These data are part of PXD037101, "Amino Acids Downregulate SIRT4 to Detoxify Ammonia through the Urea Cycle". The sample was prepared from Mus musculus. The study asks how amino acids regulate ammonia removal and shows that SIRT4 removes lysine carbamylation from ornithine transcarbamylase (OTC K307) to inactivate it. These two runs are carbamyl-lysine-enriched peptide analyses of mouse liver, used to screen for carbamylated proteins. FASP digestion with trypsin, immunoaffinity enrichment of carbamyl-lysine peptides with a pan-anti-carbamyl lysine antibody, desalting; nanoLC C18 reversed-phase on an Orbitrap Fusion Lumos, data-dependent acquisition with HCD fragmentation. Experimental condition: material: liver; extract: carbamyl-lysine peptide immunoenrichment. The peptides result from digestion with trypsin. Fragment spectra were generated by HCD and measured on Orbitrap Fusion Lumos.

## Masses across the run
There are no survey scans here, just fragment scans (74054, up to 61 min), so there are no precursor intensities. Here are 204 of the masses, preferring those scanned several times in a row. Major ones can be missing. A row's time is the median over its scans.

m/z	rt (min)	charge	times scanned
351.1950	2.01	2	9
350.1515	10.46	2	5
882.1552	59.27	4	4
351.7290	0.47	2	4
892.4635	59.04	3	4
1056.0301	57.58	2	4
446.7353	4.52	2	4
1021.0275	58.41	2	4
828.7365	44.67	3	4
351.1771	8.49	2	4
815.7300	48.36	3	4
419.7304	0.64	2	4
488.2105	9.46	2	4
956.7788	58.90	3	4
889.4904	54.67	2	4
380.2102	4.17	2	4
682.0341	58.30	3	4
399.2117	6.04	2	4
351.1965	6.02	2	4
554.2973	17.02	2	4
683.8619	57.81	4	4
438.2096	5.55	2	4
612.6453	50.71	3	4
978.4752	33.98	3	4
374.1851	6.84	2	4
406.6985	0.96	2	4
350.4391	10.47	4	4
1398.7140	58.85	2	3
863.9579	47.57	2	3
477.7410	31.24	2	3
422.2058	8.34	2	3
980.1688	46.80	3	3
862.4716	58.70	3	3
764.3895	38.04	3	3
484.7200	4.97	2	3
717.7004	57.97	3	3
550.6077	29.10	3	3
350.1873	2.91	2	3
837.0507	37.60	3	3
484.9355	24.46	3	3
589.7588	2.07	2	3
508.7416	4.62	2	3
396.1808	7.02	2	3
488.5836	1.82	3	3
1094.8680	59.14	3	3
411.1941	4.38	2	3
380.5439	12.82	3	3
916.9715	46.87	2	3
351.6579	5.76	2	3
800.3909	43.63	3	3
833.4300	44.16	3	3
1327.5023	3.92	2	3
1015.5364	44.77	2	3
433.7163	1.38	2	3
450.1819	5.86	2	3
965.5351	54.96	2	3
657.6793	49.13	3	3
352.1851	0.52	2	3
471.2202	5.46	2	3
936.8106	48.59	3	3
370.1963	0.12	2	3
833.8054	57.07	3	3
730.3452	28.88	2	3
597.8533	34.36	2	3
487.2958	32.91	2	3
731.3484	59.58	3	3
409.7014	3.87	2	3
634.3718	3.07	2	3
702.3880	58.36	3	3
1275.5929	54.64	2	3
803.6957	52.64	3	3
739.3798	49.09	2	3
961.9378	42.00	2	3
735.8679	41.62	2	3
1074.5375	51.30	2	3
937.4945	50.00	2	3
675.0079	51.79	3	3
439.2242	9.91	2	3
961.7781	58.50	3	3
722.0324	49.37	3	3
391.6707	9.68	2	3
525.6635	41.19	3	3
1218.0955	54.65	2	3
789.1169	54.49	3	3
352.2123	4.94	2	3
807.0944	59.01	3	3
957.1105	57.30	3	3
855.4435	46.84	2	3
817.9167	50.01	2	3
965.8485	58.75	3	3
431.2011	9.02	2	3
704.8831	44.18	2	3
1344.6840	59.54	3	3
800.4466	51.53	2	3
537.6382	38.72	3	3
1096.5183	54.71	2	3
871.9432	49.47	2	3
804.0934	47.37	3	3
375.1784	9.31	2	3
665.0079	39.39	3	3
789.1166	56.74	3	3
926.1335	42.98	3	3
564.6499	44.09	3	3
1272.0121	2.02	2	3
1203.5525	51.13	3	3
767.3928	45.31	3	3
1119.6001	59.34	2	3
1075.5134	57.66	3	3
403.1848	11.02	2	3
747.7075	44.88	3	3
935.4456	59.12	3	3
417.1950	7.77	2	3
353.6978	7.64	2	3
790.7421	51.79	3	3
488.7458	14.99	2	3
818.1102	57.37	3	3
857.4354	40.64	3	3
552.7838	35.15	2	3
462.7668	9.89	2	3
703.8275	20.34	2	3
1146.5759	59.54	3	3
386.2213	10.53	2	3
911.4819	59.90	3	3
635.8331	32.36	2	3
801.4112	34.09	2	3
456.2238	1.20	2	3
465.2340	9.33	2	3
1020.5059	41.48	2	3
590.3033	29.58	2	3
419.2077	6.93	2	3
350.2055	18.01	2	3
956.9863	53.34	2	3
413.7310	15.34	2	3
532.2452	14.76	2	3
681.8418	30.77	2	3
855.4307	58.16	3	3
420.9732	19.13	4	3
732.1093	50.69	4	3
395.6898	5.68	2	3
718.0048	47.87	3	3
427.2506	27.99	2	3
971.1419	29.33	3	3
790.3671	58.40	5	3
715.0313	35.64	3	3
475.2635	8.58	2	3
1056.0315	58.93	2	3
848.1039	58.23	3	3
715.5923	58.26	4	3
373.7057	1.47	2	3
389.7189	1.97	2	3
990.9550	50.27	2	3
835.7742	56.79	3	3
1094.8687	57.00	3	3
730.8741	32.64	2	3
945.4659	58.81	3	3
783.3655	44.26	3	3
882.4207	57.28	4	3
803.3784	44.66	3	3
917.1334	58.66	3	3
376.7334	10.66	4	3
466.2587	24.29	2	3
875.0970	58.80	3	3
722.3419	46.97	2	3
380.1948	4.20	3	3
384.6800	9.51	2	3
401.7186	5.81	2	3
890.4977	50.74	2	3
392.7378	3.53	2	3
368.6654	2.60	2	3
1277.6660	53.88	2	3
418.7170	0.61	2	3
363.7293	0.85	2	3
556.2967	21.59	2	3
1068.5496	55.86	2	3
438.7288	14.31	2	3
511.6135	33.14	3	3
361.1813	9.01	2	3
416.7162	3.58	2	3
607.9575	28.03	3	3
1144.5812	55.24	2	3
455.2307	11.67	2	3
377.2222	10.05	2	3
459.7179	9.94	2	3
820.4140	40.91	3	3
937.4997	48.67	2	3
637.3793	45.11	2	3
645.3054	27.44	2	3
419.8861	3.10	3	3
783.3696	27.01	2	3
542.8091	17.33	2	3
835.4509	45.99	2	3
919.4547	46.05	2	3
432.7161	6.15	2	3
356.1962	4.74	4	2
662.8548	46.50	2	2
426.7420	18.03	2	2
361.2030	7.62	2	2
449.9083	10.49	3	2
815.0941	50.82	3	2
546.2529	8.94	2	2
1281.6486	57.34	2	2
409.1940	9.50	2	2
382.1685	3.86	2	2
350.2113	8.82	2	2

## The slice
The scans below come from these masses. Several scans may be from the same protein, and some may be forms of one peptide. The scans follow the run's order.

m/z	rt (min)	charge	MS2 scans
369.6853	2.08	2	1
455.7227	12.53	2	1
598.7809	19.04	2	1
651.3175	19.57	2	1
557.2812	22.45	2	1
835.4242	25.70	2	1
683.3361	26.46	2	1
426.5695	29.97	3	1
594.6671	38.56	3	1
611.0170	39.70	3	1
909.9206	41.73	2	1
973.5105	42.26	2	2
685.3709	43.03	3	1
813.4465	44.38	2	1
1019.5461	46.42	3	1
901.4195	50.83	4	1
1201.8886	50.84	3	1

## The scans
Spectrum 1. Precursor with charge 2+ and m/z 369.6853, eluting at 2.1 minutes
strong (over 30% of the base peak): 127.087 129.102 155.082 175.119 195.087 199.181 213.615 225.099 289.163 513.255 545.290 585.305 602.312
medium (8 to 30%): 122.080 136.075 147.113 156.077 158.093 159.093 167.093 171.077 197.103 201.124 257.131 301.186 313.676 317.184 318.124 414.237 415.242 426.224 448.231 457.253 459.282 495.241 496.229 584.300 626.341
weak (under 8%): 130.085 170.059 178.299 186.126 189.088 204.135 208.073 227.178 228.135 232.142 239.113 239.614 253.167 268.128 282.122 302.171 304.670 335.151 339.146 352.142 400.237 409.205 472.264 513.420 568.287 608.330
What each peak is: y1 (175.12), y2 (289.16), y3 (426.22), y4 (513.26), y4^2 (257.13), y5 (584.30), b2 (155.08), y1-NH3 (158.09), y4-H2O (495.24), y4-NH3 (496.23), a2 (127.09), internal SHN (339.15)
Possible sequences: {"PGASHNR": "98%"}
Protein: Deoxynucleoside triphosphate triphosphohydrolase SAMHD1 (Samhd1, Q60710)

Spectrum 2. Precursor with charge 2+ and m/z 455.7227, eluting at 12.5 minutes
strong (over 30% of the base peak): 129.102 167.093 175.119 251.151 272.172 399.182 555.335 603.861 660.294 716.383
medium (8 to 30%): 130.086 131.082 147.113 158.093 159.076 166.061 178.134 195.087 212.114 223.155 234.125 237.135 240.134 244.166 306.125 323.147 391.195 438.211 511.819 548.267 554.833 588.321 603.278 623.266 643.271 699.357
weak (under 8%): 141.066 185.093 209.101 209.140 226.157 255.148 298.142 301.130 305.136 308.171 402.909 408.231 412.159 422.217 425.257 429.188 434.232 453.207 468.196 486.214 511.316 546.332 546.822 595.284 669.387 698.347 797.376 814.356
What each peak is: y1 (175.12), y3 (391.20), y5 (603.28), y6 (660.29), y7^2 (399.18), b2 (251.15), b3 (308.17), y1-NH3 (158.09), y6-NH3 (643.27), a2 (223.16)
Possible sequences: {"LHGPDSER": "99%"}
Protein: Protein kinase C and casein kinase II substrate protein 3 (Pacsin3, Q99JB8)

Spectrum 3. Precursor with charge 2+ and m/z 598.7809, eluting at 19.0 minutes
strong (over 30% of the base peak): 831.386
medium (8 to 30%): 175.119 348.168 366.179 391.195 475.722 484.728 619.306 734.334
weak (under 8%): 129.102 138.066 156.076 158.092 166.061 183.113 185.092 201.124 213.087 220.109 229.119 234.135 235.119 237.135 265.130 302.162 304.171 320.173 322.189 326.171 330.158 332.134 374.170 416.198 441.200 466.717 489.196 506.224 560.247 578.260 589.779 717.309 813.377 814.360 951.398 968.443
What each peak is: y1 (175.12), y3 (391.20), y4 (506.22), y5 (619.31), y6 (734.33), y7 (831.39), y7^2 (416.20), y8 (968.44), y8^2 (484.73), b2 (229.12), b3 (366.18), b5 (578.26), y1-NH3 (158.09), y3-NH3 (374.17), y4-NH3 (489.20), y6-NH3 (717.31), y7-H2O (813.38), y7-NH3 (814.36), y8-H2O^2 (475.72), b3-H2O (348.17), b5-H2O (560.25), a2 (201.12), prec-H2O^2 (589.78), internal PD-CO (185.09), internal PD (213.09), internal HP (235.12), internal VH (237.14), internal PDI (326.17), internal PDID (441.20)
Possible sequences: {"EVHPDIDSER": "99%"}
Protein: Peroxisomal acyl-coenzyme A oxidase 2 (Acox2, Q9QXD1)

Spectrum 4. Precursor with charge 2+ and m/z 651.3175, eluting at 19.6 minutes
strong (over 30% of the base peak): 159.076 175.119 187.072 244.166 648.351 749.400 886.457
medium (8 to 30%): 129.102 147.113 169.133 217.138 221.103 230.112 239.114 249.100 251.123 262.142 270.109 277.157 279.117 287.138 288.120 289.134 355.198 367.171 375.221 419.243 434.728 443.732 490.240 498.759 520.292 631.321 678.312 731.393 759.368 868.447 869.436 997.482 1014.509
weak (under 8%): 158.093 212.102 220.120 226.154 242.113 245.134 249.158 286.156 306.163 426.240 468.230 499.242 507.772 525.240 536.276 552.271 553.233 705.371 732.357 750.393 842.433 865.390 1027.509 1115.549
What each peak is: y1 (175.12), y2 (306.16), y3 (419.24), y4 (520.29), y5 (648.35), y6 (749.40), y7 (886.46), y7^2 (443.73), y8 (1014.51), b2 (187.07), b3 (288.12), b5 (553.23), y1-NH3 (158.09), y2-NH3 (289.13), y5-NH3 (631.32), y6-H2O (731.39), y7-H2O (868.45), y7-NH3 (869.44), y7-H2O^2 (434.73), y8-NH3 (997.48), y8-H2O^2 (498.76), y8-NH3^2 (499.24), b3-H2O (270.11), b8-H2O (865.39), a2 (159.08), a5 (525.24), internal TQ-H2O (212.10), internal LM-CO (217.14), internal HT-H2O (221.10), internal TQ (230.11), internal HT (239.11), internal LM (245.13), internal TQH (367.17)
Possible sequences: {"DATQHTQTLMR": "99%"}
Protein: Peroxisomal acyl-coenzyme A oxidase 2 (Acox2, Q9QXD1)

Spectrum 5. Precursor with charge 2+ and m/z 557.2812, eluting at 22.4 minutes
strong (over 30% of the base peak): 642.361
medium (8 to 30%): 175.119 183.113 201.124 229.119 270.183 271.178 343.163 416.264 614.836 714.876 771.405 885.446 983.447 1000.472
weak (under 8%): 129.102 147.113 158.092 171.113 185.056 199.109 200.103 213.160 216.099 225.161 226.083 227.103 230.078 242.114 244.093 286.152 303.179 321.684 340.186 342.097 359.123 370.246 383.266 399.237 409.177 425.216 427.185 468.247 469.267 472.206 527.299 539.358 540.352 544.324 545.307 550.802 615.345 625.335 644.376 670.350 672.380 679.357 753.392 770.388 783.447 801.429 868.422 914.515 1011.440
What each peak is: y1 (175.12), y2 (303.18), y3 (416.26), y4 (545.31), y5 (642.36), y5^2 (321.68), y6 (771.41), y7 (885.45), y8 (1000.47), b2 (229.12), b3 (343.16), b4 (472.21), y1-NH3 (158.09), y2-NH3 (286.15), y3-NH3 (399.24), y4-H2O (527.30), y5-NH3 (625.34), y6-H2O (753.39), y7-NH3 (868.42), y8-NH3 (983.45), a2 (201.12), internal EP-CO (199.11), internal NE-CO (216.10), internal NE-H2O (226.08), internal EP (227.10), internal DN (230.08), internal NE (244.09), internal PEI (340.19), internal DNE (359.12), internal PEIQ (468.25)
Possible sequences: {"LDNEPEIQR": "99%"}
Protein: Peroxisomal acyl-coenzyme A oxidase 2 (Acox2, Q9QXD1)

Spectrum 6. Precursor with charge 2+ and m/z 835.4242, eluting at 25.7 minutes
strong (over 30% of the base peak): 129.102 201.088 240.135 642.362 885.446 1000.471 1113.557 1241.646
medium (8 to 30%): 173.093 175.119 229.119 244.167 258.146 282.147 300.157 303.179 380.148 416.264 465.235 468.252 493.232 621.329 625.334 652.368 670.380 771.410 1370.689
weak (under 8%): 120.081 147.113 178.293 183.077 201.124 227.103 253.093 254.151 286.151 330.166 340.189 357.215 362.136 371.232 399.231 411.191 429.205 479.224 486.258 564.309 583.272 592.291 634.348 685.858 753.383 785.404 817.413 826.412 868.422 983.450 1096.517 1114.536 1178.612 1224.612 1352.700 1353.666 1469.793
Relative to scan 5, the neutral mass is about 556.29 Da heavier. Recurring here: scan 5's y1, y2, y3, y5, y6, y7 and y8. Moved by the same mass: that scan's b2 to 785.40 (b7 here).
What each peak is: y1 (175.12), y2 (303.18), y3 (416.26), y5 (642.36), y6 (771.41), y7 (885.45), y8 (1000.47), y9 (1113.56), y10 (1241.65), y10^2 (621.33), y11 (1370.69), y11^2 (685.86), b2 (201.09), b3 (300.16), b4 (429.21), b6 (670.38), b7 (785.40), y2-NH3 (286.15), y3-NH3 (399.23), y5-NH3 (625.33), y6-H2O (753.38), y7-NH3 (868.42), y8-NH3 (983.45), y9-NH3 (1096.52), y10-NH3 (1224.61), y11-H2O (1352.70), y11-NH3 (1353.67), b2-H2O (183.08), b3-H2O (282.15), b4-H2O (411.19), b6-H2O (652.37), a2 (173.09), prec-H2O^2 (826.41), internal VE-CO (201.12), internal EP (227.10), internal VE (229.12), internal EK-H2O (240.14), internal EK (258.15), internal PEI (340.19), internal VEK (357.22), internal EKL (371.23), internal EKLD (486.26)
Possible sequences: {"EAVEKLDNEPEIQR": "99%"}
Protein: Peroxisomal acyl-coenzyme A oxidase 2 (Acox2, Q9QXD1)

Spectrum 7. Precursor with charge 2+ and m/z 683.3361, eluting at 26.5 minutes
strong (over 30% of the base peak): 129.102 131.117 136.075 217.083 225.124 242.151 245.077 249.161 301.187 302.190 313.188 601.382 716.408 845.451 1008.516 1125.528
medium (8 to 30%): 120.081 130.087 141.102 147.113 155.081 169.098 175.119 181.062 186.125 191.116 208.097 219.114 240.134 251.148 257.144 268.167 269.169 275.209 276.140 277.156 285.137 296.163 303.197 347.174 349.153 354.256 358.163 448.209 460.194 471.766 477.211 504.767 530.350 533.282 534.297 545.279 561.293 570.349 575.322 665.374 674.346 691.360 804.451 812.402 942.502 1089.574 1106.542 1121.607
What each peak is: y1 (175.12), y4 (530.35), y5 (601.38), y5^2 (301.19), y6 (716.41), y7 (845.45), y8 (1008.52), y8^2 (504.77), y9 (1121.61), y9^2 (561.29), b2 (245.08), b3 (358.16), a2 (217.08), imm. Y (136.08)
Possible sequences: {"DELYEDAVQKR": "99%"}
Protein: Peroxisomal acyl-coenzyme A oxidase 2 (Acox2, Q9QXD1)

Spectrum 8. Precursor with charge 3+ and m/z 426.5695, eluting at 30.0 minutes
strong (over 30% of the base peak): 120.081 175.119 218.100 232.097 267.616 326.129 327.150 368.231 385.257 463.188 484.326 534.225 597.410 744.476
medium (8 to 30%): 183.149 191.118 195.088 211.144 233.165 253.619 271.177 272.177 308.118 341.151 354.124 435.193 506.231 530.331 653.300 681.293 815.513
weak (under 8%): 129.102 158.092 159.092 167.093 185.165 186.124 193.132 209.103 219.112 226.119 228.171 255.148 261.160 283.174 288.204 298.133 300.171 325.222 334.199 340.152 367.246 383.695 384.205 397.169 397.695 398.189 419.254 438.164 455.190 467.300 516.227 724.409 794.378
What each peak is: y1 (175.12), y2 (288.20), y3 (385.26), y3^2 (193.13), y4 (484.33), y5 (597.41), y6 (744.48), y7 (815.51), b2 (195.09), b3 (326.13), b4 (463.19), b4^2 (232.10), b5 (534.23), b5^2 (267.62), b6 (681.29), b6^2 (341.15), b7 (794.38), b7^2 (397.70), y1-NH3 (158.09), y2-NH3 (271.18), y3-H2O (367.25), y3-NH3 (368.23), y4-NH3 (467.30), b3-H2O (308.12), a2 (167.09), a3 (298.13), a4 (435.19), a5 (506.23), a6 (653.30), internal PI-CO (183.15), internal AF-CO (191.12), internal HA (209.10), internal PI (211.14), internal AF (219.11), internal FI-CO (233.17), internal FI (261.16), internal GMHA (397.17), imm. F (120.08)
Possible sequences: {"HGMHAFIVPIR": "99%"}
Protein: Peroxisomal acyl-coenzyme A oxidase 2 (Acox2, Q9QXD1)

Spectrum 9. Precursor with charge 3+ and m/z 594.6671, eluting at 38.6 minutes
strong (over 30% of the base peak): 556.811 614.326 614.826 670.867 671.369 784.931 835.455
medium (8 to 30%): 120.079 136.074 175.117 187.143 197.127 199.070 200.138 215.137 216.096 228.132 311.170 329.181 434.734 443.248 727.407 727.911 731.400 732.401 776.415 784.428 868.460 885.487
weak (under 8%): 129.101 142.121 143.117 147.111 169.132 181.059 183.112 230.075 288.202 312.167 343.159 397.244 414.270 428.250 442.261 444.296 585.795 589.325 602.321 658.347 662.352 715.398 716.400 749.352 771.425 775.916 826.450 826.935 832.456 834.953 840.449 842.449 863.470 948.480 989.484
What each peak is: y1 (175.12), y3 (444.30), y7 (885.49), y7^2 (443.25), y10^2 (556.81), y11^2 (614.33), y12^2 (670.87), y15^2 (834.95), b2 (215.14), b3 (329.18), b4 (442.26), b7 (727.41), b8 (784.43), y7-NH3 (868.46), y7-NH3^2 (434.73), y12-NH3^2 (662.35), y14-NH3^2 (775.92), y15-NH3^2 (826.45), b2-H2O (197.13), b3-H2O (311.17), a2 (187.14), a4 (414.27), internal NI-CO (200.14), internal TN (216.10), internal NI (228.13), internal DGG (230.08), internal LDGG (343.16), y11^2 13C (614.83), y14-NH3^2 13C (776.42)
Possible sequences: {"LTNILDGGIPNTELRR": "99%"}
Protein: Peroxisomal acyl-coenzyme A oxidase 2 (Acox2, Q9QXD1)

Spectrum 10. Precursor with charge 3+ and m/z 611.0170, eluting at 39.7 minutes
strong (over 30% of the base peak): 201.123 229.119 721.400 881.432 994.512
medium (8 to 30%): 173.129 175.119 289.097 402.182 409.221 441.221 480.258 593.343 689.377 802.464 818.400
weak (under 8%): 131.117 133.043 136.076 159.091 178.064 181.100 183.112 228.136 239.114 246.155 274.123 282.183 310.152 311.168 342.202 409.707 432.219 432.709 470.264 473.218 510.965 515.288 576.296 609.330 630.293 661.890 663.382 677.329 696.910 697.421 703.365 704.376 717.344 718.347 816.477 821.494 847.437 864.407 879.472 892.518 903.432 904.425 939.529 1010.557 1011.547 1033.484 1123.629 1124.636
What each peak is: y1 (175.12), y2 (246.16), y5 (576.30), y6 (689.38), y7 (802.46), y8 (939.53), y8^2 (470.26), y9 (1010.56), y10 (1123.63), y13^2 (696.91), b2 (201.12), b6 (609.33), b8 (821.49), b9 (892.52), b10^2 (515.29), b2-H2O (183.11), b11-H2O (1124.64), a2 (173.13), internal THA (310.15), internal C(cam)LGA (402.18), imm. C(cam) (133.04)
Possible sequences: {"TVTHAVVLAHLIC(cam)LGAR": "99%"}
Protein: Peroxisomal acyl-coenzyme A oxidase 2 (Acox2, Q9QXD1)
Apparently also in the isolation window: DIIC(cam)QIAYAR/2 at m/z 611.82, with b2 (229.12), b3 (342.20), y3 (409.22), y4 (480.26), y5 (593.34), b5 (630.29), y6 (721.40), y7 (881.43), y8 (994.51)

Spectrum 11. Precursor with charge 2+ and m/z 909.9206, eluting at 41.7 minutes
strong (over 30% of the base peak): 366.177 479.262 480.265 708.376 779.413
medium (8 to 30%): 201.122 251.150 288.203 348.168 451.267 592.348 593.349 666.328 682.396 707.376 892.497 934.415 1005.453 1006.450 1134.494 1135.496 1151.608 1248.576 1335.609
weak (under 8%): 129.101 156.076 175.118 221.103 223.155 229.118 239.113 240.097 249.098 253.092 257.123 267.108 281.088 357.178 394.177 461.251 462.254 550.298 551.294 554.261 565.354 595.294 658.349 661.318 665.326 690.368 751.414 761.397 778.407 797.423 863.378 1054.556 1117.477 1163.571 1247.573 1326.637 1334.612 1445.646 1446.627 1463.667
What each peak is: y1 (175.12), y2 (288.20), y5 (661.32), y7 (863.38), y8 (934.42), y9 (1005.45), y10 (1134.49), y11 (1247.57), y12 (1334.61), b2 (229.12), b3 (357.18), y10-NH3 (1117.48), y13-NH3 (1445.65), b5-H2O (554.26), a2 (201.12), y9 13C (1006.45), y10 13C (1135.50)
Possible sequences: {"DLQQSIEAASDEEDLR": "99%"}
Protein: Protein kinase C and casein kinase II substrate protein 3 (Pacsin3, Q99JB8)

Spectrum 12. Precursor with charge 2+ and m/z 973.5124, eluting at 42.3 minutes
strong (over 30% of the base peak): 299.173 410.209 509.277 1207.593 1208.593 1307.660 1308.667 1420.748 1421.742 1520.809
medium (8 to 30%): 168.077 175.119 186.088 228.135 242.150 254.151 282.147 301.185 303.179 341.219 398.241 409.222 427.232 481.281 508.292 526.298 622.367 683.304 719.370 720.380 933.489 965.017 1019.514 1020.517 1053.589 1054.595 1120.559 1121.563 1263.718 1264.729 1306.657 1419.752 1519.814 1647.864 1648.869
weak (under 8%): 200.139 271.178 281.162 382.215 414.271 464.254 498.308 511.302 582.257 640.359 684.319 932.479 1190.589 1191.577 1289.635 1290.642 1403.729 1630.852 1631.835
What each peak is: y3 (301.19), y4 (414.27), y11 (1053.59), y13 (1263.72), b5 (582.26), b6 (683.30), prec-NH3^2 (965.02), y11 13C (1054.60)
Possible sequences: {"SLEDHTPLPGITVGDIGPK": "60%"}
Protein: Peroxisomal acyl-coenzyme A oxidase 2 (Acox2, Q9QXD1), if the peptide is right
Apparently also in the isolation window: QGIQVLVSTSNVSSLEGAR/2 at m/z 973.02, with y1 (175.12), b2 (186.09), b3 (299.17), y3 (303.18), b4 (427.23), b5 (526.30), y7 (719.37), y9 (932.48), y10 (1019.51), y11 (1120.56), y12 (1207.59), y13 (1306.66)

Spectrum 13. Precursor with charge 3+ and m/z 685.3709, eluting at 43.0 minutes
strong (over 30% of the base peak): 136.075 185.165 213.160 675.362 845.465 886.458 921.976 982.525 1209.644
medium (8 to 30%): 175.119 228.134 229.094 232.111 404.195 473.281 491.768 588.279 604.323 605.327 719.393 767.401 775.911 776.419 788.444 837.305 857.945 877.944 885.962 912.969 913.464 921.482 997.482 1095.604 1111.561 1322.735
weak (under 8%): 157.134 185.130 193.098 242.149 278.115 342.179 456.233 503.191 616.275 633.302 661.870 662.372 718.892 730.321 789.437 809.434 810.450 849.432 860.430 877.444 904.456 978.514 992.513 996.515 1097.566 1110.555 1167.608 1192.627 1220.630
What each peak is: y1 (175.12), y4 (473.28), y5 (604.32), y6 (675.36), y7 (788.44), y9 (982.53), y9^2 (491.77), y10 (1095.60), y12 (1322.74), y12^2 (661.87), y13^2 (718.89), y14^2 (775.91), y16^2 (885.96), y17^2 (921.48), b2 (213.16), b8 (845.47), b11 (1209.64), b11^2 (605.33), y14-NH3^2 (767.40), y16-NH3^2 (877.44), y17-NH3^2 (912.97), b11-NH3 (1192.63), a2 (185.17), internal LA-CO (157.13), internal LA (185.13), internal NL (228.13), internal NN (229.09), internal LAG (242.15), internal YN (278.12), internal NNL (342.18), imm. Y (136.08), y12^2 13C (662.37), y13^2 13C (719.39), y14^2 13C (776.42), y17-NH3^2 13C (913.46)
Possible sequences: {"VLAGYNNLNLHGIAMNAIR": "99%"}
Protein: Peroxisomal acyl-coenzyme A oxidase 2 (Acox2, Q9QXD1)

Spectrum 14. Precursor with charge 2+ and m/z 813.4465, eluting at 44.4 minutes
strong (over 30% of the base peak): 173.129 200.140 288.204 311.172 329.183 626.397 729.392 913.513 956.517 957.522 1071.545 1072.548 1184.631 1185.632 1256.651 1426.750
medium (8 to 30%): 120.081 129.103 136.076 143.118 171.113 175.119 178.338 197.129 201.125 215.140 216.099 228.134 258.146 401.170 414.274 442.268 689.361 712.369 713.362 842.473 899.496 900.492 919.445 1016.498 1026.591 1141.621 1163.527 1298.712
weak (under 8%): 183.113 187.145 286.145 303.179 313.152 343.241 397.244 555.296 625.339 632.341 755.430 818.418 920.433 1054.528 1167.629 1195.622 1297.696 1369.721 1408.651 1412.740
Compared with scan 9, this peptide measures about 156.10 Da lighter. Shared peaks include that scan's b2, b3, b4 and y1. Shifted by that mass: scan 9's y7 to 729.39 (y6 here).
What each peak is: y1 (175.12), y2 (288.20), y5 (632.34), y6 (729.39), y7 (842.47), y8 (899.50), y9 (956.52), y10 (1071.55), y11 (1184.63), b2 (215.14), b3 (329.18), b4 (442.27), y6-NH3 (712.37), y10-NH3 (1054.53), b2-H2O (197.13), b3-H2O (311.17), a2 (187.15), a4 (414.27), internal GGI (228.13), internal PNT (313.15), y8 13C (900.49), y9 13C (957.52)
Possible sequences: {"LTNILDGGIPNTELR": "99%"}
Protein: Peroxisomal acyl-coenzyme A oxidase 2 (Acox2, Q9QXD1)
Apparently also in the isolation window: TVGIDDLTGEPLIQR/2 at m/z 813.94, with b2 (201.13), b3 (258.15), y2 (303.18), y5 (626.40), y8 (913.51), y9 (1026.59), y10 (1141.62), y11 (1256.65), y13 (1426.75)

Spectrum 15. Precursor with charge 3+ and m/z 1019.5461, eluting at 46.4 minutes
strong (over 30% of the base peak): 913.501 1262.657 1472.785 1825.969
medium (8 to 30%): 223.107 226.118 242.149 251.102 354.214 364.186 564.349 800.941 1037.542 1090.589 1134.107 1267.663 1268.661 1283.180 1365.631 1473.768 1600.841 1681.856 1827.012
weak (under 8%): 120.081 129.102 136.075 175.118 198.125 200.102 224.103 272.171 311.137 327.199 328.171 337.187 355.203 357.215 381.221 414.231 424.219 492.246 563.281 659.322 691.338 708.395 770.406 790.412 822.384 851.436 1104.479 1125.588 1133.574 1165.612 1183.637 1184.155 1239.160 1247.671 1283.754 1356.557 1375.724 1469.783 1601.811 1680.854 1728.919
What each peak is: y1 (175.12), y2 (272.17), y7 (851.44), y9 (1037.54), y10 (1165.61), y11 (1262.66), y12 (1375.72), y13 (1472.79), y14^2 (800.94), y15 (1728.92), y16 (1825.97), y16^2 (913.50), y20^2 (1090.59), y21^2 (1134.11), y22^2 (1183.64), y23^2 (1247.67), y24^2 (1283.18), b2 (251.10), b3 (364.19), b4 (492.25), b5 (563.28), b6 (691.34), b7 (790.41), b16 (1681.86), y3-H2O (355.20), y21-NH3^2 (1125.59), y23-NH3^2 (1239.16), a2 (223.11), internal QA (200.10), internal PQ (226.12), internal LQ (242.15), internal PQK (354.21), internal PQKPL (564.35), imm. Y (136.08)
Possible sequences: {"SYLQAQVSPGSIPQKPLPQSVMYLATPR": "99%"}
Protein: Peroxisomal acyl-coenzyme A oxidase 2 (Acox2, Q9QXD1)

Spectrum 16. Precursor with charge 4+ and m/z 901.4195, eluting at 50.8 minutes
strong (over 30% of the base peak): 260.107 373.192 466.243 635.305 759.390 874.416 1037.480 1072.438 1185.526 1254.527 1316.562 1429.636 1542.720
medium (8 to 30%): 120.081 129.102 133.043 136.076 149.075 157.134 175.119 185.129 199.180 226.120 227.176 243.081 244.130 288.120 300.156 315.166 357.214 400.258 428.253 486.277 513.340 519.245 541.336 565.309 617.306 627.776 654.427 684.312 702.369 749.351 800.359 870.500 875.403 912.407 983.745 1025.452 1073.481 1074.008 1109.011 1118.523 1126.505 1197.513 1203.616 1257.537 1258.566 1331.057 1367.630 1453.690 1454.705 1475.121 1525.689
What each peak is: y1 (175.12), y3 (466.24), y4 (565.31), y5 (702.37), y6 (759.39), y7 (874.42), y8 (1037.48), y8^2 (519.25), y9 (1197.51), y10 (1254.53), y10^2 (627.78), y11 (1367.63), y11^2 (684.31), y13 (1525.69), y17^2 (1025.45), y19^2 (1126.51), y20^3 (800.36), y21^2 (1257.54), y22^2 (1331.06), b2 (244.13), b3 (315.17), b4 (428.25), b5 (541.34), b6 (654.43), b8 (870.50), b11 (1203.62), b2-H2O (226.12), b19-NH3^2 (1074.01), b20-H2O^2 (1109.01), a4 (400.26), a5 (513.34), internal AI-CO (157.13), internal AI (185.13), internal IL-CO (199.18), internal IL (227.18), internal TDA (288.12), internal DAI (300.16), imm. F (120.08), imm. C(cam) (133.04), imm. Y (136.08)
Possible sequences: {"KDAILLTDAFDFSDHC(cam)LNSALGC(cam)YDGHVYQR isolated at M+1": "99%"}
Protein: Peroxisomal acyl-coenzyme A oxidase 2 (Acox2, Q9QXD1)

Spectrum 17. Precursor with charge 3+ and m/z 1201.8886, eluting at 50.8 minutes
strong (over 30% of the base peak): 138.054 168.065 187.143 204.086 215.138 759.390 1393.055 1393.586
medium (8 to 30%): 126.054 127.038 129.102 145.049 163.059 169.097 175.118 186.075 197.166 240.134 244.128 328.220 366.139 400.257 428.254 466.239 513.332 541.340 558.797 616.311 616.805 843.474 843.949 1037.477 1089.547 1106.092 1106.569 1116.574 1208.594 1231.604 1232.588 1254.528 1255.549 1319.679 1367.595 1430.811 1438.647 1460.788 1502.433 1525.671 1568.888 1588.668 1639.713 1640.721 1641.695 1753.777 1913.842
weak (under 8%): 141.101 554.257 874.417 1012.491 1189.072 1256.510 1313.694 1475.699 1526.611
What each peak is: y1 (175.12), y3 (466.24), y6 (759.39), y7 (874.42), y8 (1037.48), y10 (1254.53), y11 (1367.60), y12 (1438.65), y13 (1525.67), y14 (1639.71), b2 (244.13), b4 (428.25), b5 (541.34), a4 (400.26), y14 13C (1640.72)
Possible sequences: {"KDAILLTDAFDFSDHC(cam)LNSALGC(cam)YDGHVYQR isolated at M+2": "70%", "KDAILLTDAFDFSDHC(cam)LN(deam)SALGC(cam)YDGHVYQR isolated at M+1": "20%"}
Protein: Peroxisomal acyl-coenzyme A oxidase 2 (Acox2, Q9QXD1)

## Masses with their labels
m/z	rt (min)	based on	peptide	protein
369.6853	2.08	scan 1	PGASHNR	Samhd1
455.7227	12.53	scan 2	LHGPDSER	Pacsin3
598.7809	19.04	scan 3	EVHPDIDSER	Acox2
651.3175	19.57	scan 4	DATQHTQTLMR	Acox2
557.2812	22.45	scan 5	LDNEPEIQR	Acox2
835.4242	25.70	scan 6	EAVEKLDNEPEIQR	Acox2
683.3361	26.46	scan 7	DELYEDAVQKR	Acox2
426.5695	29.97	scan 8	HGMHAFIVPIR	Acox2
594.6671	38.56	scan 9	LTNILDGGIPNTELRR	Acox2
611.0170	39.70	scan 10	TVTHAVVLAHLIC(cam)LGAR	Acox2
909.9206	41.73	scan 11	DLQQSIEAASDEEDLR	Pacsin3
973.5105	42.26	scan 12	SLEDHTPLPGITVGDIGPK (uncertain)	Acox2, if the peptide is right
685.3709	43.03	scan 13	VLAGYNNLNLHGIAMNAIR	Acox2
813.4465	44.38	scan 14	LTNILDGGIPNTELR	Acox2
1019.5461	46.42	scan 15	SYLQAQVSPGSIPQKPLPQSVMYLATPR	Acox2
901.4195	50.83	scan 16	KDAILLTDAFDFSDHC(cam)LNSALGC(cam)YDGHVYQR isolated at M+1	Acox2
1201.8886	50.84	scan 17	KDAILLTDAFDFSDHC(cam)LNSALGC(cam)YDGHVYQR isolated at M+2 (uncertain)	Acox2

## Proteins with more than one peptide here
- Scans 2 and 11: 2 peptides of Protein kinase C and casein kinase II substrate protein 3 (Pacsin3, Q99JB8). These scans cover residues 102-109 and 267-282 of its 424 residues.
- Scans 3, 4, 5, 6, 7, 8, 9, 10, 13, 14, 15, 16 and 17: 12 peptides of Peroxisomal acyl-coenzyme A oxidase 2 (Acox2, Q9QXD1). These scans cover residues 17-26, 36-51, 74-84, 109-127, 198-225, 454-481, 513-523, 557-570 and 618-648 of its 681 residues. Scan 12 may belong here too.